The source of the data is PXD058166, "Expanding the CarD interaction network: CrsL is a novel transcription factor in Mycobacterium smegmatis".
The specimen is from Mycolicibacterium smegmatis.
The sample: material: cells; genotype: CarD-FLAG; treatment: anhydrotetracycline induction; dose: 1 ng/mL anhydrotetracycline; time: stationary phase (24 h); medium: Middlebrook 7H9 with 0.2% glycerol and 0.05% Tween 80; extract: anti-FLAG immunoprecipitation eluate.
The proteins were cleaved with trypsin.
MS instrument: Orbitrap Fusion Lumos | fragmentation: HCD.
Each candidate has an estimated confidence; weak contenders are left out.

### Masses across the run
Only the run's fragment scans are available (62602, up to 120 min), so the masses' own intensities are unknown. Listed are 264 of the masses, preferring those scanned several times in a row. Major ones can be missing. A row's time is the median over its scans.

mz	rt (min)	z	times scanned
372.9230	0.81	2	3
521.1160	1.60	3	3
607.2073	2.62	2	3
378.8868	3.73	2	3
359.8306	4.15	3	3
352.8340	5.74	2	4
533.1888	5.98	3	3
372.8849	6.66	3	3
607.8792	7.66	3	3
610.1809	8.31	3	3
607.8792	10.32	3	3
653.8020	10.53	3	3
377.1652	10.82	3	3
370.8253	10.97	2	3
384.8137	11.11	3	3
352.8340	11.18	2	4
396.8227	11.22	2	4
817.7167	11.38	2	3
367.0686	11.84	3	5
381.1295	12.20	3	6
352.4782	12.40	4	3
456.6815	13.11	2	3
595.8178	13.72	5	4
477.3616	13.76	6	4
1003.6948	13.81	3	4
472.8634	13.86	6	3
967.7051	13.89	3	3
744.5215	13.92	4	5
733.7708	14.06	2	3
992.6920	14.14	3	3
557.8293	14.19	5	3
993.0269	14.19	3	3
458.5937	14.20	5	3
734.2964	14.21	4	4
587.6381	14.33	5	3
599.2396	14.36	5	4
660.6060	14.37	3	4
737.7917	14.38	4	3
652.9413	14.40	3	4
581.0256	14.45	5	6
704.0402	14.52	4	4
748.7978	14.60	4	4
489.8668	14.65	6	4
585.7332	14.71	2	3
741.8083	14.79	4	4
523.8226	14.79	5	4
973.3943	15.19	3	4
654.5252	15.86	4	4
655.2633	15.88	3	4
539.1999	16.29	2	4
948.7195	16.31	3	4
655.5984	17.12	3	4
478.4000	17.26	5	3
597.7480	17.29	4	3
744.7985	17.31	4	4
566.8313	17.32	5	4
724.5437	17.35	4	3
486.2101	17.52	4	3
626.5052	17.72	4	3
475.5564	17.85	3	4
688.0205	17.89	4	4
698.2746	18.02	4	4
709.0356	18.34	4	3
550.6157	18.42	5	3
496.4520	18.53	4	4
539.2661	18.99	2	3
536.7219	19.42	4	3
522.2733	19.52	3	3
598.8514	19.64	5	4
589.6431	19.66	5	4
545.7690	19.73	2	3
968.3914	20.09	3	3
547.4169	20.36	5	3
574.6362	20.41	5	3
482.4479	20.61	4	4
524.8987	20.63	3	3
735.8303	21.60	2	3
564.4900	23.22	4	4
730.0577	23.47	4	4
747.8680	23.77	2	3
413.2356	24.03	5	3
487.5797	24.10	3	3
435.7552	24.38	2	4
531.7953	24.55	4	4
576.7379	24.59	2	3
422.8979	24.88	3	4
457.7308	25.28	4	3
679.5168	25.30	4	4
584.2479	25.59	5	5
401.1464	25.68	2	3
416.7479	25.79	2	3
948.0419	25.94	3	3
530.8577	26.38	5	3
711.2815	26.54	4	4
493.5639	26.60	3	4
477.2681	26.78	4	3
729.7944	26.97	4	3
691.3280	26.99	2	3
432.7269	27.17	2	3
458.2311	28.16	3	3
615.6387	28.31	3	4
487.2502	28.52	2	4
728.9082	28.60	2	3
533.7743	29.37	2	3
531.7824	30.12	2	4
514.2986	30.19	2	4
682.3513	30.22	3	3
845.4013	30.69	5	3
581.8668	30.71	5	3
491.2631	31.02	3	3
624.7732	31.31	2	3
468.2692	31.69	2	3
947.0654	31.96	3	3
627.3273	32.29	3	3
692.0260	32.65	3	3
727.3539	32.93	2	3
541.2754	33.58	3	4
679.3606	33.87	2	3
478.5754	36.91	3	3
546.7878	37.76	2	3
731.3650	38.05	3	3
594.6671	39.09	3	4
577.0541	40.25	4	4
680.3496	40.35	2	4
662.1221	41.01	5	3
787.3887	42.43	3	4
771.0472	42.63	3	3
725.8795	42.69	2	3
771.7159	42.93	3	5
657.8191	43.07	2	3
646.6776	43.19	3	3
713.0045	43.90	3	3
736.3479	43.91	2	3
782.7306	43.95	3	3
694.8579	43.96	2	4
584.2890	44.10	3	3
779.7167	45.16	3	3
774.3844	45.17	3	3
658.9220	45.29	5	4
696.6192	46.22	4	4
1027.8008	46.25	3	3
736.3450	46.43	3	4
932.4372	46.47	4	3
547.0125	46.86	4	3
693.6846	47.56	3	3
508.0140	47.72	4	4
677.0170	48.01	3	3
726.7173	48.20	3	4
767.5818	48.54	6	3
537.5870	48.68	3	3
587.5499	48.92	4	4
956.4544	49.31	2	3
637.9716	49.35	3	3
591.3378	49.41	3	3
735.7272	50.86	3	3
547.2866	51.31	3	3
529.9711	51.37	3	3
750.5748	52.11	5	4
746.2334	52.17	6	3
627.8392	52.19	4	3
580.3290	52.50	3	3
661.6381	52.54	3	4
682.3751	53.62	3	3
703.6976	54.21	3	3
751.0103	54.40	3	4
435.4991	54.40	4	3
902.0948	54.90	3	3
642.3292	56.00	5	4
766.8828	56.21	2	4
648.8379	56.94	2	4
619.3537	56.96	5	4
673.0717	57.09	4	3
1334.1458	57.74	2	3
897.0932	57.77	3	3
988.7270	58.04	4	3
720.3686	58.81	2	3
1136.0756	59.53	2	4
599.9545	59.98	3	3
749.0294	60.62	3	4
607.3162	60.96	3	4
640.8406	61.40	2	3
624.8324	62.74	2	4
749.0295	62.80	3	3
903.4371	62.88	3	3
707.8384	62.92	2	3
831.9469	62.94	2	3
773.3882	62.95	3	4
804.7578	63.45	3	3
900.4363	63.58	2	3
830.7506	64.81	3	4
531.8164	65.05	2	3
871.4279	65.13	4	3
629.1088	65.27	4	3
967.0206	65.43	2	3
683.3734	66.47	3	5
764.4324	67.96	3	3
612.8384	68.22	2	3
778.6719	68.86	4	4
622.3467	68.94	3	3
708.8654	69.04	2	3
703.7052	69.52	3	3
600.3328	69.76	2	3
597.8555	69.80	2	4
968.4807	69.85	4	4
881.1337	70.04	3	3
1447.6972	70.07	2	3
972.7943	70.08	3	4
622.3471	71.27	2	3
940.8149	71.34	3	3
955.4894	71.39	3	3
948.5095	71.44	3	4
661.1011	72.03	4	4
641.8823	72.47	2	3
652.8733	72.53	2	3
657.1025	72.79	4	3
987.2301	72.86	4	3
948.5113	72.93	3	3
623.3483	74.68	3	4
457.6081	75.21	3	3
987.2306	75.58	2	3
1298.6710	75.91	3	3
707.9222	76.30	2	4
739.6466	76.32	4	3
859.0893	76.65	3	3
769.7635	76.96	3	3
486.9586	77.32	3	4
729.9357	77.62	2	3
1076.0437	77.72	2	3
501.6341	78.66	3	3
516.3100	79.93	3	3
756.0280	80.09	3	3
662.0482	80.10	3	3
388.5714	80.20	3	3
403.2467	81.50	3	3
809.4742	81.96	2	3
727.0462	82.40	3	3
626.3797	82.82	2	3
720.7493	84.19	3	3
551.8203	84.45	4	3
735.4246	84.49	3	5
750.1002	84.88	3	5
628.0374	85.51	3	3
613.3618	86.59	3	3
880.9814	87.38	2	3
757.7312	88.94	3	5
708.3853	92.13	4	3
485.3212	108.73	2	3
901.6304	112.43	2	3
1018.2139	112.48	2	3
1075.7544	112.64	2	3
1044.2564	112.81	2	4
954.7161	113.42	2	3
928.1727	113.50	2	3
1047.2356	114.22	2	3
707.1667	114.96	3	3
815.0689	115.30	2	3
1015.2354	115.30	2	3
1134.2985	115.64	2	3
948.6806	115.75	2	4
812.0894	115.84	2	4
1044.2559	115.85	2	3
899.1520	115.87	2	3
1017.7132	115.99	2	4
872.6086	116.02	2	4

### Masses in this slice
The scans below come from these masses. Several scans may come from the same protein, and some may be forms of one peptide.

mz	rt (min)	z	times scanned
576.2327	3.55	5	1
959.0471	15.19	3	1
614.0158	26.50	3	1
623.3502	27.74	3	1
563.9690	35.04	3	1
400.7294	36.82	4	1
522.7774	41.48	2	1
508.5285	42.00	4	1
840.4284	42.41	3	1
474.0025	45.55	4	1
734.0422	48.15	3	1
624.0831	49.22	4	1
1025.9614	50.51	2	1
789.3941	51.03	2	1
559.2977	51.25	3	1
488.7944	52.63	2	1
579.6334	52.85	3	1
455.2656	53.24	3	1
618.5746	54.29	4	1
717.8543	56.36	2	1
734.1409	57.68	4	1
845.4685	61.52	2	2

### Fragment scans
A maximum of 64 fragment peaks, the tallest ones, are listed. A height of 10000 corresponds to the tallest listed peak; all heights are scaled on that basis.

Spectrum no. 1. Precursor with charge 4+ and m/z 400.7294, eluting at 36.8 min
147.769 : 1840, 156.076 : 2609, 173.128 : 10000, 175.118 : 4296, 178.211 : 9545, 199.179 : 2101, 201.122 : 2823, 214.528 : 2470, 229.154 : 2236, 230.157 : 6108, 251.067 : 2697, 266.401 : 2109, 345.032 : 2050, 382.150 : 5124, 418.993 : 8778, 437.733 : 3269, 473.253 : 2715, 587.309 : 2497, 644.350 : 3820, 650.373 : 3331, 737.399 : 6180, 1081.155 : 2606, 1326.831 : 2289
Fragment assignments: 173.128 (a2), 737.399 (y6), 175.118 (y1), 650.373 (y5), 437.733 (y7++), 201.122 (b2), 473.253 (y8++), 587.309 (y10++)
Match: LSIIDIAHSHQPLR (confidence 99%)
From: asparagine synthase (glutamine-hydrolyzing) (asnB, A0R058)

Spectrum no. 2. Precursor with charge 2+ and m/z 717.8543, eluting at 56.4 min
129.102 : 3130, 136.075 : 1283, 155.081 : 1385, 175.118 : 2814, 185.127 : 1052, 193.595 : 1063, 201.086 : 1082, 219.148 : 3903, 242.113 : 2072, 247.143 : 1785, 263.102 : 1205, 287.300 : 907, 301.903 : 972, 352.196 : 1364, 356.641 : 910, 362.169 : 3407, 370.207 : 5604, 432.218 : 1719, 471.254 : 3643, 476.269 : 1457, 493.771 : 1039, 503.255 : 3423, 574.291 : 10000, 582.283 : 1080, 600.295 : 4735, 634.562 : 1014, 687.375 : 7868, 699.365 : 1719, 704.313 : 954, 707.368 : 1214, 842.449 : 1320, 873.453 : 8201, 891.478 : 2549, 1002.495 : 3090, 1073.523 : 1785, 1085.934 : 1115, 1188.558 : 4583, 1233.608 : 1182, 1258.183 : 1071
Fragment assignments: 574.291 (y6), 873.453 (y8), 687.375 (y7), 1188.558 (y11), 219.148 (a2), 503.255 (y5), 362.169 (b3), 1002.495 (y9), 175.118 (y1), 247.143 (b2), 1073.523 (y10), 432.218 (y4), 263.102 (internal-FD), 201.086 (internal-AE), 185.127 (internal-LA)
Match: VFDAEWLAAAADR (confidence 99%)
From: Fumarylacetoacetate (FAA) hydrolase (MSMEI_6409, I7FNH1)

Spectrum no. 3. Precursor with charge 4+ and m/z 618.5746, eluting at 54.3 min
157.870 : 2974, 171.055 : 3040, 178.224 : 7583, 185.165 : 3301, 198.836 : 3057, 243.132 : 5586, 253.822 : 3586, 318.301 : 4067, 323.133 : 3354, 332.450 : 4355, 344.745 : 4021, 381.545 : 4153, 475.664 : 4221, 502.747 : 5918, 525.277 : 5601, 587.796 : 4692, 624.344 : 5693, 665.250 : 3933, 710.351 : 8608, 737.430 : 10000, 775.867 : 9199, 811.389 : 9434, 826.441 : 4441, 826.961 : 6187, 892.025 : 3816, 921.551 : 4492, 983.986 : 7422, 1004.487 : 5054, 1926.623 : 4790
Fragment assignments: 737.430 (b7), 811.389 (y16++), 775.867 (y15++), 710.351 (y14++), 502.747 (y9++), 624.344 (b6), 525.277 (b5), 1004.487 (y9), 587.796 (y11++), 921.551 (b9)
Match: VRPGDVIIAMASSGLHSNGYSLAR (confidence 90%)
From: Phosphoribosylformylglycinamidine cyclo-ligase (purM, A0R4D8)

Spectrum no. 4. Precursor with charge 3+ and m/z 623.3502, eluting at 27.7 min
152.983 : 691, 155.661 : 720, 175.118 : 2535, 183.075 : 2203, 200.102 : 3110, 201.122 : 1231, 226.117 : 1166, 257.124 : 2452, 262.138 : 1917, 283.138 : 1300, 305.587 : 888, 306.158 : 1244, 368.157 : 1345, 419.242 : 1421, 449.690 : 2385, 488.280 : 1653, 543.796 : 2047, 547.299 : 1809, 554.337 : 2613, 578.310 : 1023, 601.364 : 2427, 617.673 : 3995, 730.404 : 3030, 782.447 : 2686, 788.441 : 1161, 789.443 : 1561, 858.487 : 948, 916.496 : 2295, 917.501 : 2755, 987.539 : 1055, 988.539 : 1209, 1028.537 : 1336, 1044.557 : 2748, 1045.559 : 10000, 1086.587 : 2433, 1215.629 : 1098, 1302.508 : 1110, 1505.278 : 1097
Fragment assignments: 617.673 (precursor-NH3+++), 730.404 (y6), 782.447 (b7), 554.337 (b5), 175.118 (y1), 1086.587 (y10), 601.364 (y5), 543.796 (y10++), 488.280 (y4), 1215.629 (y11)
Match: RLVANVEGGNKELEALR (confidence 90%)
From: Ketol-acid reductoisomerase (NADP(+)) (ilvC, A0QUX8)
Further peaks fit a co-eluting peptide: AQGAQQIQLMR/2 at m/z 622.33, with 200.102 (b2), 257.124 (b3), 306.158 (y2), 419.242 (y3), 547.299 (y4), 788.441 (y6), 916.496 (y7), 987.539 (y8), 1044.557 (y9)

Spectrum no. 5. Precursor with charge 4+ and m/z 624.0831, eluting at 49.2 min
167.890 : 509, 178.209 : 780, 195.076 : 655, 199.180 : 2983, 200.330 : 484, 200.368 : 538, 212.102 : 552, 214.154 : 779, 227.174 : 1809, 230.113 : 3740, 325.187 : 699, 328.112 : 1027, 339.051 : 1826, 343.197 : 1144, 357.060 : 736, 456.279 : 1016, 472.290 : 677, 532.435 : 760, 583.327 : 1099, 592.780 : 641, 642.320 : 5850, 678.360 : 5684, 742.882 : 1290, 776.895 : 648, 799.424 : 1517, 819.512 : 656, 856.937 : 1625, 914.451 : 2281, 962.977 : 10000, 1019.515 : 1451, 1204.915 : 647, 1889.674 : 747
Fragment assignments: 962.977 (y17++), 642.320 (y17+++), 678.360 (y12++), 230.113 (internal-TQ), 199.180 (a2), 914.451 (y16++), 227.174 (b2), 856.937 (y15++), 799.424 (y14++), 1019.515 (y18++), 742.882 (y13++), 343.197 (internal-LTQ), 583.327 (y5), 328.112 (internal-PDD), 456.279 (b4), 325.187 (internal-LTQ-H2O), 212.102 (internal-TQ-H2O)
Match: LLTQIPDDLEPDRAAYVASHLR (confidence 90%)
From: CalR9 protein (MSMEI_5112, I7GDS5)

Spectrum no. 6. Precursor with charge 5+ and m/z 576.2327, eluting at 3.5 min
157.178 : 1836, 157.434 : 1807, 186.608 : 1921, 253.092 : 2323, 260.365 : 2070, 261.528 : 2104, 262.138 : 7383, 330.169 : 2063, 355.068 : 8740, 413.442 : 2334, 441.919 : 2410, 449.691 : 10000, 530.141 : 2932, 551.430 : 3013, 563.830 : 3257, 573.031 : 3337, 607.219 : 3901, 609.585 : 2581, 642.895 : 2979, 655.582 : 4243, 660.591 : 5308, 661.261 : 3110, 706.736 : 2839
Fragment assignments: none
Match: unidentified

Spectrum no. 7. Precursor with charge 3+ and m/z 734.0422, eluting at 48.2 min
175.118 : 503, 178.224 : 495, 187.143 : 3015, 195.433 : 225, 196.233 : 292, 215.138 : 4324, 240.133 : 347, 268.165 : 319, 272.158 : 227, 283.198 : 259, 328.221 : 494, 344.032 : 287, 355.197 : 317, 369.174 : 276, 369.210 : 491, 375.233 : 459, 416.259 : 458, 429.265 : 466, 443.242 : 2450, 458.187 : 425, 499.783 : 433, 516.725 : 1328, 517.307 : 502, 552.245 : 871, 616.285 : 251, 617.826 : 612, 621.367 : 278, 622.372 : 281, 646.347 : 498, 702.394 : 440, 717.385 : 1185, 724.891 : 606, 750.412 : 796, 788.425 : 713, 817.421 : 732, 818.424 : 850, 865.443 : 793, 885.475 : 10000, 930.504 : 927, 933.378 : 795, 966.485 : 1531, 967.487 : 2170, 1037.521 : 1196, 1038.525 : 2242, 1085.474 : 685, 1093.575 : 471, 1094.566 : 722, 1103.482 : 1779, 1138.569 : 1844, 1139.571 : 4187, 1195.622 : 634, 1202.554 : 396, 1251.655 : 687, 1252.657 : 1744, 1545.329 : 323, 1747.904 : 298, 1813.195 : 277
Fragment assignments: 885.475 (y9), 443.242 (y9++), 1103.482 (b12), 717.385 (y7), 933.378 (b10), 788.425 (y8), 1085.474 (b12-H2O), 175.118 (y1), 517.307 (y5), 646.347 (y6), 416.259 (y4), 499.783 (y10++), 1202.554 (b13), 240.133 (internal-PAA), 369.174 (internal-PAAE), 272.158 (internal-TAV)
Match: ATGTDAEESAVAVLPAAETAVAR (confidence 90%)
From: Transmembrane protein (MSMEI_0960, I7F798)
Further peaks fit a co-eluting peptide: TLITATDEFVVTR/2 at m/z 733.40, with 215.138 (b2), 328.221 (b3), 375.233 (y3), 621.367 (y5), 750.412 (y6), 865.443 (y7), 966.485 (y8), 1037.521 (y9), 1138.569 (y10), 1251.655 (y11)

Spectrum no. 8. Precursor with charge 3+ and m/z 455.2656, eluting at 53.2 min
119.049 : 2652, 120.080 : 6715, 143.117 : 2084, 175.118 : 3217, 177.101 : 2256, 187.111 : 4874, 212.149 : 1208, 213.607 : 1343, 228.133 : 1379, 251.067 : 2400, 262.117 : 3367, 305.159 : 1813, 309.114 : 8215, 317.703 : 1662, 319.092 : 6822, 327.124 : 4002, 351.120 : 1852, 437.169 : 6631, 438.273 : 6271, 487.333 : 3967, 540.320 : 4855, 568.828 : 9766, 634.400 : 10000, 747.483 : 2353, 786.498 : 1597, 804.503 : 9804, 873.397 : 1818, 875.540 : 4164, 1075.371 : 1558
Fragment assignments: 634.400 (y5), 804.503 (y7), 568.828 (y11++), 120.080 (F immonium), 438.273 (y8++), 540.320 (y10++), 875.540 (y8), 487.333 (y4), 262.117 (internal-GGF), 175.118 (y1), 747.483 (y6), 317.703 (y5++), 228.133 (b3)
Match: GGLGGFAGLFALKR (confidence 99%)
From: Phosphoribosylformylglycinamidine cyclo-ligase (purM, A0R4D8)

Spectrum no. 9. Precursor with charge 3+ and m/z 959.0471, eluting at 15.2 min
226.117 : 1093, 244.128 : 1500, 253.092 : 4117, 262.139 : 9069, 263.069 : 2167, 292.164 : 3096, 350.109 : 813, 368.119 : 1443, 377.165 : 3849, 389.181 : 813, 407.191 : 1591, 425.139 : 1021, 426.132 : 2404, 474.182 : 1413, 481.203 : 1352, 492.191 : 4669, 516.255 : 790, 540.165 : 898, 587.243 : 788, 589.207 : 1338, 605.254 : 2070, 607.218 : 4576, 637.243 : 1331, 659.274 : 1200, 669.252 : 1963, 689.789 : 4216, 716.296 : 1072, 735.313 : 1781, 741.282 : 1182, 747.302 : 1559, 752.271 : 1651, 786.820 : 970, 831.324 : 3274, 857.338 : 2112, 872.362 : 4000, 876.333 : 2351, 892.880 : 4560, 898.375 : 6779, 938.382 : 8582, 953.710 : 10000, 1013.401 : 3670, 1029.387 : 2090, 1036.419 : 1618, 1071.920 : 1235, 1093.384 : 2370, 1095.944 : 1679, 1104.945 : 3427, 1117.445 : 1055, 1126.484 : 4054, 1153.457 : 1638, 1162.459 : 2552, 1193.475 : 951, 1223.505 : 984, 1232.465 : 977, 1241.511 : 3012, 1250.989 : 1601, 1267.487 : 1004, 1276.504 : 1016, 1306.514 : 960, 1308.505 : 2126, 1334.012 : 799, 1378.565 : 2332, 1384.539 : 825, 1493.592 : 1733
Fragment assignments: none
Match: none found

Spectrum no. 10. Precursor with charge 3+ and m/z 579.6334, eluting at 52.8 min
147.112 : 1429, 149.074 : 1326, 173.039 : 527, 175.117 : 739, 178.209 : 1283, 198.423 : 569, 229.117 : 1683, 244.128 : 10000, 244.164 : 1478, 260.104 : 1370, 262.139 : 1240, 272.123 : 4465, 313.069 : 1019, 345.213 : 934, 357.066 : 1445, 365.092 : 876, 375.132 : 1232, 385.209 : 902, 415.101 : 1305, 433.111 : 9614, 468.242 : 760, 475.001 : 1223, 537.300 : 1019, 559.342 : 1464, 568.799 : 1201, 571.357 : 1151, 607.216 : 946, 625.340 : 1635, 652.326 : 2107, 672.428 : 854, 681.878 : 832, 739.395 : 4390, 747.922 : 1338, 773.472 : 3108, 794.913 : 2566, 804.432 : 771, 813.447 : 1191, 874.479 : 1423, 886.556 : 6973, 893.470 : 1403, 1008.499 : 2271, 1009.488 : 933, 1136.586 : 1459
Fragment assignments: 739.395 (y13++), 794.913 (y14-NH3++), 1008.499 (y9), 652.326 (y6), 625.340 (y11++), 1136.586 (y10), 147.112 (y1), 893.470 (y8), 260.104 (b2), 375.132 (b3), 568.799 (y10++), 537.300 (y5), 681.878 (y12++)
Match: MQDILKDIQDGSFVK (confidence 99%)
From: Ketol-acid reductoisomerase (NADP(+)) (ilvC, A0QUX8)

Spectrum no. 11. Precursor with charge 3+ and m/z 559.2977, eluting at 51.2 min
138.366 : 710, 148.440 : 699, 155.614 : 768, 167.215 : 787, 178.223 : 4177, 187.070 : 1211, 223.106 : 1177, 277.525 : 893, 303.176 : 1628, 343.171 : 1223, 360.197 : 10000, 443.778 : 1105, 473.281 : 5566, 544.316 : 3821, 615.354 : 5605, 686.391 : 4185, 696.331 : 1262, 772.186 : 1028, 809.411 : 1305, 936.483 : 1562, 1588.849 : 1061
Fragment assignments: 360.197 (y4), 615.354 (y7), 473.281 (y5), 686.391 (y8), 544.316 (y6), 303.176 (y3), 936.483 (y10), 809.411 (b9-H2O), 343.171 (y4-NH3), 187.070 (b2)
Match: GEGQALALSYAAAIGGAR (confidence 90%)
From: Ketol-acid reductoisomerase (NADP(+)) (ilvC, A0QUX8)

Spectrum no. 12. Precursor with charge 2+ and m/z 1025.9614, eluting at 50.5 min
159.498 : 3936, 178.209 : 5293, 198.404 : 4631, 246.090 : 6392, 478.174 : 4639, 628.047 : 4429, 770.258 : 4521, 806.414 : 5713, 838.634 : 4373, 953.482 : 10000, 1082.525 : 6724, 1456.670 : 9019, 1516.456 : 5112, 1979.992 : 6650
Fragment assignments: 953.482 (y9), 1456.670 (y14), 1082.525 (y10), 246.090 (b2), 806.414 (y8), 478.174 (b4-H2O)
Match: MNYSVSDTAEFGGYLSGPR (confidence 90%)
From: Ketol-acid reductoisomerase (NADP(+)) (ilvC, A0QUX8)

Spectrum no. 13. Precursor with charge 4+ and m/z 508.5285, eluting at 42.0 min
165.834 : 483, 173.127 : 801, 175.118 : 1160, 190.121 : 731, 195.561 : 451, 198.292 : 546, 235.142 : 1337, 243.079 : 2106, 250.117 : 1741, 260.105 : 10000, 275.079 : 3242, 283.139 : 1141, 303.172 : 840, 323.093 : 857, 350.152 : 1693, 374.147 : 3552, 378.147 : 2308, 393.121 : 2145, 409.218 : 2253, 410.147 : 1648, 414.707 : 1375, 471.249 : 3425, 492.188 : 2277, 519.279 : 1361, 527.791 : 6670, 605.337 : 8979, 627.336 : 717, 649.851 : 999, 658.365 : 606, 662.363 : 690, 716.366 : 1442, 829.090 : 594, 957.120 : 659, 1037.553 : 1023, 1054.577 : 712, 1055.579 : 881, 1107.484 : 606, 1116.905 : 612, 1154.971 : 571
Fragment assignments: 605.337 (y5), 527.791 (b9++), 471.249 (b8++), 409.218 (y3), 716.366 (y6-NH3), 414.707 (b7++), 519.279 (b9-NH3++), 175.118 (y1), 1037.553 (b9-NH3), 649.851 (b11++), 1055.579 (b9 isotope), 303.172 (y5++), 1054.577 (b9), 662.363 (y11-NH3++)
Match: QLQHSPHLLPFQPVSFR (confidence 90%)
From: Fumarylacetoacetate (FAA) hydrolase (MSMEI_6409, I7FNH1)

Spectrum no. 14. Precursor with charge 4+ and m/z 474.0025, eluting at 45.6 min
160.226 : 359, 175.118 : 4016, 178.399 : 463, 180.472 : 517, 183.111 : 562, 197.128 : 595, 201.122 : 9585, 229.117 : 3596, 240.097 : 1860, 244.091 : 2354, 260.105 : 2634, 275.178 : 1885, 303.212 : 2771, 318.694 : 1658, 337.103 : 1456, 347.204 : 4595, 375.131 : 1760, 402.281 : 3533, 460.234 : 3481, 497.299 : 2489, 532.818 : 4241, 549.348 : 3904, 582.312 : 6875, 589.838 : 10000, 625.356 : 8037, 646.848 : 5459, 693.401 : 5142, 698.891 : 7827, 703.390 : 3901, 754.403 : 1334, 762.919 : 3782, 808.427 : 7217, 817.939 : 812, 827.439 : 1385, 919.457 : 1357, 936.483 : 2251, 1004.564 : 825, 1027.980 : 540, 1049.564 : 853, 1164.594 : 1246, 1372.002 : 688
Relative to scan 10, the neutral mass is about 156.10 Da heavier. Recurring here: scan 10's b2 and b3. Shifted by that mass: that scan's y1 to 303.212 (y2 here), y5 to 693.401 (y6 here), y6 to 808.427 (y7 here), y8 to 1049.564 (y9 here), y9 to 1164.594 (y10 here).
Fragment assignments: 201.122 (internal-DI-CO), 808.427 (y7), 646.848 (y11++), 693.401 (y6), 347.204 (y6++), 175.118 (y1), 549.348 (y4), 703.390 (y12++), 229.117 (internal-DI), 402.281 (y3), 460.234 (y8-NH3++), 303.212 (y2), 260.105 (b2), 244.091 (internal-QD), 936.483 (y8), 275.178 (y4++), 375.131 (b3), 318.694 (y5++), 919.457 (y8-NH3), 1164.594 (y10), 1049.564 (y9)
Match: MQDILKDIQDGSFVKR (confidence 99%)
From: Ketol-acid reductoisomerase (NADP(+)) (ilvC, A0QUX8)

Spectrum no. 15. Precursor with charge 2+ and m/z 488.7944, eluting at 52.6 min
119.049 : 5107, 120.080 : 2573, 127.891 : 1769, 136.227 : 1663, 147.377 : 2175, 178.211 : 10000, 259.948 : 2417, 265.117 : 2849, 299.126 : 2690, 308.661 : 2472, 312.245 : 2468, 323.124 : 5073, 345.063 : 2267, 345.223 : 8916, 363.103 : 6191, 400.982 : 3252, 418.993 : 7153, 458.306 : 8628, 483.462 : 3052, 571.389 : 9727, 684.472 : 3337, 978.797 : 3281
Fragment assignments: 571.389 (y5), 345.223 (y3), 458.306 (y4), 684.472 (y6), 265.117 (a2)
Match: EYLLLGLR (confidence 99%)
From: CalR9 protein (MSMEI_5112, I7GDS5)

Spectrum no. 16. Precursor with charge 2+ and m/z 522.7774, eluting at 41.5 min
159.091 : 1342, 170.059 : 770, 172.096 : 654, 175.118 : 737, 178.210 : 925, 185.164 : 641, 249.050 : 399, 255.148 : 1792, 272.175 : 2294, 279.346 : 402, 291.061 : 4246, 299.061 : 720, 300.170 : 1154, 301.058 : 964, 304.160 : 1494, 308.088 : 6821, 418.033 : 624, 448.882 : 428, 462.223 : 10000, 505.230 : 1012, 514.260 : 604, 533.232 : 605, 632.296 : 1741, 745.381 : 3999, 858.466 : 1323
Fragment assignments: 745.381 (y6), 272.175 (a2), 632.296 (y5), 304.160 (y2), 159.091 (W immonium), 858.466 (y7), 300.170 (b2), 175.118 (y1), 533.232 (y4), 514.260 (precursor-NH3++)
Match: WLLVNDER (confidence 99%)
From: CalR9 protein (MSMEI_5112, I7GDS5)

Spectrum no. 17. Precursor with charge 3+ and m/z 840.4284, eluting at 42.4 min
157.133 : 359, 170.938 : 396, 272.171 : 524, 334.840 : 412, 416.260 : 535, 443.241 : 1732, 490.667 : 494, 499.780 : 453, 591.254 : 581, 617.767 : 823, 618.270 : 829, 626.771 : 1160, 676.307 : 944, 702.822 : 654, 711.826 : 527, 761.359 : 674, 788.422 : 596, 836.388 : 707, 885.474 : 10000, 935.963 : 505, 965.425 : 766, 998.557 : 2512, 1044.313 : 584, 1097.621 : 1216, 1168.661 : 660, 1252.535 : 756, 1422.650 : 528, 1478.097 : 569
Against scan 7, the neutral mass is about 319.16 Da heavier. Recurring here: scan 7's y4, y8, y9, y9++ and y10++. Moved by the same mass: scan 7's b10 to 1252.535 (b12 here), b12 to 1422.650 (b14 here).
Fragment assignments: 885.474 (y9), 998.557 (y10), 443.241 (y9++), 1097.621 (y11), 626.771 (b12++), 676.307 (b13++), 618.270 (b12-H2O++ isotope), 617.767 (b12-H2O++), 965.425 (b9), 1252.535 (b12), 836.388 (b8), 761.359 (b15++), 1168.661 (y12), 702.822 (b14-H2O++), 788.422 (y8), 591.254 (b11++), 416.260 (y4), 1422.650 (b14), 711.826 (b14++), 499.780 (y10++)
Match: YRATGTDAEESAVAVLPAAETAVAR (confidence 90%)
From: Transmembrane protein (MSMEI_0960, I7F798)

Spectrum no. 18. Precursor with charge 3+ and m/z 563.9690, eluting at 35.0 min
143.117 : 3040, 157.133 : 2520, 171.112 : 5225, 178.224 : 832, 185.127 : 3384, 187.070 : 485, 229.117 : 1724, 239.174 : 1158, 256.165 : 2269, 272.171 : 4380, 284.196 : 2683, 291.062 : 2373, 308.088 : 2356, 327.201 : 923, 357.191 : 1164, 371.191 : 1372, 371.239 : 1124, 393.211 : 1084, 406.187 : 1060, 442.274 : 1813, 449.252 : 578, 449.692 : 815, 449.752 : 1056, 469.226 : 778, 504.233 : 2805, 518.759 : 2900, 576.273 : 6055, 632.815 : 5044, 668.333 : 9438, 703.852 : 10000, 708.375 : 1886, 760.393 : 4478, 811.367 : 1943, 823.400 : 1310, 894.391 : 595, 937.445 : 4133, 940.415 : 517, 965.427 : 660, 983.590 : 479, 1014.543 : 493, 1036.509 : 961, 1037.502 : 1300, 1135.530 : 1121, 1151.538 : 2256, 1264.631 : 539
Fragment assignments: 703.852 (y13++), 668.333 (y12++), 576.273 (y10++), 171.112 (b2), 632.815 (y11++), 760.393 (y14++), 272.171 (y2), 937.445 (y8), 185.127 (internal-AI), 143.117 (a2), 518.759 (y9++), 284.196 (b3), 157.133 (internal-AI-CO), 256.165 (internal-AIA), 1151.538 (y10), 708.375 (y6), 442.274 (y4), 229.117 (internal-LD), 371.191 (internal-AALD), 823.400 (y7), 371.239 (y3), 1036.509 (y9), 327.201 (internal-AIAA), 469.226 (y8++), 1264.631 (y11)
Match: VAIAALDVNDHEAVPR (confidence 99%)
From: Short-chain dehydrogenase/reductase SDR (MSMEI_5391, I7G801)

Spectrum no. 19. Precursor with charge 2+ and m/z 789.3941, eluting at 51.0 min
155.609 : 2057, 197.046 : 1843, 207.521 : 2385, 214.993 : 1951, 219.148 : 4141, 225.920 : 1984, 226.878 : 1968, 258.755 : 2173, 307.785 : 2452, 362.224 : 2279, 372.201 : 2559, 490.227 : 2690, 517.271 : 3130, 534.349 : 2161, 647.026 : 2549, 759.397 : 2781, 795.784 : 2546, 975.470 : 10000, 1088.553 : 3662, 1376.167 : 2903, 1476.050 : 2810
Fragment assignments: 975.470 (y9), 219.148 (a2), 1088.553 (y10), 517.271 (y5), 759.397 (y7), 490.227 (b4)
Match: VFNELSEELGGIDR (confidence 90%)
From: Short-chain dehydrogenase/reductase SDR (MSMEI_5391, I7G801)

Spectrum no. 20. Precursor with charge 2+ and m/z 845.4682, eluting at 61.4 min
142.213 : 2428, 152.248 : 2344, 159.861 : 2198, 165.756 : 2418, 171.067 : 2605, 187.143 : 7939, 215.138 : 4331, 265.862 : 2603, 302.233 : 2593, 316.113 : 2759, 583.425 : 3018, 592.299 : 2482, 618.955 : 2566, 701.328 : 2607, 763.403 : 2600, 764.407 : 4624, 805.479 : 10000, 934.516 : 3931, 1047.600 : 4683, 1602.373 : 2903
Fragment assignments: 805.479 (y7), 187.143 (a2), 1047.600 (y9), 215.138 (b2), 934.516 (y8), 316.113 (internal-GEE)
Match: TLGEELLEPTLIYAK (confidence 90%)
From: Phosphoribosylformylglycinamidine cyclo-ligase (purM, A0R4D8)

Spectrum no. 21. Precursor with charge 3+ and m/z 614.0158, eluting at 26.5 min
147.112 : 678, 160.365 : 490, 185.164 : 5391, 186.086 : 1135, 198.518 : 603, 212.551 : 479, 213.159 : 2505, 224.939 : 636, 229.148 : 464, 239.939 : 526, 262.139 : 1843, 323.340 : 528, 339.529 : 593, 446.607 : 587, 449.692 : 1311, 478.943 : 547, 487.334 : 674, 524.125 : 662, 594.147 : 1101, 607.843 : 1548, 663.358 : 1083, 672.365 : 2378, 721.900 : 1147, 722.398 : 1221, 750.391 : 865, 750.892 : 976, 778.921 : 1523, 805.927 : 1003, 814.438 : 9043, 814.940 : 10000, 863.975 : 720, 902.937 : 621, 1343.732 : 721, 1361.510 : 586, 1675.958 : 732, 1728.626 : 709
Fragment assignments: 814.940 (y15++ isotope), 814.438 (y15++), 185.164 (a2), 213.159 (b2), 672.365 (y12++), 607.843 (y11++), 778.921 (y14++), 722.398 (y13++ isotope), 721.900 (y13++), 186.086 (internal-AN), 663.358 (y12-H2O++), 805.927 (y15-NH3++), 1343.732 (y12), 863.975 (y16++), 147.112 (y1), 487.334 (y4)
Match: LVANVEGGNKELEALRK (confidence 99%)
From: Ketol-acid reductoisomerase (NADP(+)) (ilvC, A0QUX8)

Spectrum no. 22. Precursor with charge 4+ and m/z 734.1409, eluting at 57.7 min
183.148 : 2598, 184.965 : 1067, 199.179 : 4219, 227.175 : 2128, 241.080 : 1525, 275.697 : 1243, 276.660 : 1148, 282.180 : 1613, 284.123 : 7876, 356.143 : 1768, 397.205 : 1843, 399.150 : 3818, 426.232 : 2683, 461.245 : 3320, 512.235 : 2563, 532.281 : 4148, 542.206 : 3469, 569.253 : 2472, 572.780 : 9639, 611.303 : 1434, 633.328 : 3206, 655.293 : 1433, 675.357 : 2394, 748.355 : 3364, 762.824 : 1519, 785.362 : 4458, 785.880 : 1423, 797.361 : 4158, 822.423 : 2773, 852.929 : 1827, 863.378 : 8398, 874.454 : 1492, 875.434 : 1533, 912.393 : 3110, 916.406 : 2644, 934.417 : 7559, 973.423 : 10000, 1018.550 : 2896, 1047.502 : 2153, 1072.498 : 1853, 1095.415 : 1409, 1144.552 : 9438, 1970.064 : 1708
Fragment assignments: 461.245 (y8++), 1018.550 (y9), 822.423 (y7), 675.357 (y6), 875.434 (y24+++), 874.454 (b16++)
Match: VIPHGLTAELDRGTWTPAPVFGMIAQR (confidence 60%)
From: Phosphoribosylformylglycinamidine cyclo-ligase (purM, A0R4D8), if the peptide is right

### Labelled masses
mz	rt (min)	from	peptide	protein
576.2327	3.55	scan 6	no label	-
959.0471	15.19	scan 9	no label	-
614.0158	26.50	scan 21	LVANVEGGNKELEALRK	ilvC
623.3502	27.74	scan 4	RLVANVEGGNKELEALR	ilvC
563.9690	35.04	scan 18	VAIAALDVNDHEAVPR	Short-chain dehydrogenase/reductase SDR (I7G801)
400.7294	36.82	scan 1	LSIIDIAHSHQPLR	asnB
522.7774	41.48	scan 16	WLLVNDER	CalR9 protein (I7GDS5)
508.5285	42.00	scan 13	QLQHSPHLLPFQPVSFR	Fumarylacetoacetate (FAA) hydrolase (I7FNH1)
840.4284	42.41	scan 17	YRATGTDAEESAVAVLPAAETAVAR	Transmembrane protein (I7F798)
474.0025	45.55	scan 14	MQDILKDIQDGSFVKR	ilvC
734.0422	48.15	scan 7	ATGTDAEESAVAVLPAAETAVAR	Transmembrane protein (I7F798)
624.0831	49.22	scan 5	LLTQIPDDLEPDRAAYVASHLR	CalR9 protein (I7GDS5)
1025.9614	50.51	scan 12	MNYSVSDTAEFGGYLSGPR	ilvC
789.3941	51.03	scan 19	VFNELSEELGGIDR	Short-chain dehydrogenase/reductase SDR (I7G801)
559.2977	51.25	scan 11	GEGQALALSYAAAIGGAR	ilvC
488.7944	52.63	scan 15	EYLLLGLR	CalR9 protein (I7GDS5)
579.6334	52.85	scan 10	MQDILKDIQDGSFVK	ilvC
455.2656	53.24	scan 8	GGLGGFAGLFALKR	purM
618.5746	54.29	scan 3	VRPGDVIIAMASSGLHSNGYSLAR	purM
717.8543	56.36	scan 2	VFDAEWLAAAADR	Fumarylacetoacetate (FAA) hydrolase (I7FNH1)
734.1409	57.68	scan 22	VIPHGLTAELDRGTWTPAPVFGMIAQR (uncertain)	purM, if the peptide is right
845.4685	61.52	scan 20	TLGEELLEPTLIYAK	purM

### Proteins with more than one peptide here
- Scans 2 and 13: 2 peptides of Fumarylacetoacetate (FAA) hydrolase (MSMEI_6409, I7FNH1). These scans cover residues 60-89 of its 325 residues.
- Scans 3, 8 and 20: 3 peptides of Phosphoribosylformylglycinamidine cyclo-ligase (purM, A0R4D8). These scans cover residues 46-59, 181-204 and 225-239 of its 360 residues. Scan 22 may belong here too.
- Scans 4, 10, 11, 12, 14 and 21: 6 peptides of Ketol-acid reductoisomerase (NADP(+)) (ilvC, A0QUX8). These scans cover residues 160-177, 248-266 and 276-308 of its 337 residues.
- Scans 5, 15 and 16: 3 peptides of CalR9 protein (MSMEI_5112, I7GDS5). These scans cover residues 100-107, 147-168 and 422-429 of its 496 residues.
- Scans 7 and 17: 2 peptides of Transmembrane protein (MSMEI_0960, I7F798). These scans cover residues 97-121 of its 126 residues.
- Scans 18 and 19: 2 peptides of Short-chain dehydrogenase/reductase SDR (MSMEI_5391, I7G801). These scans cover residues 56-85 of its 249 residues.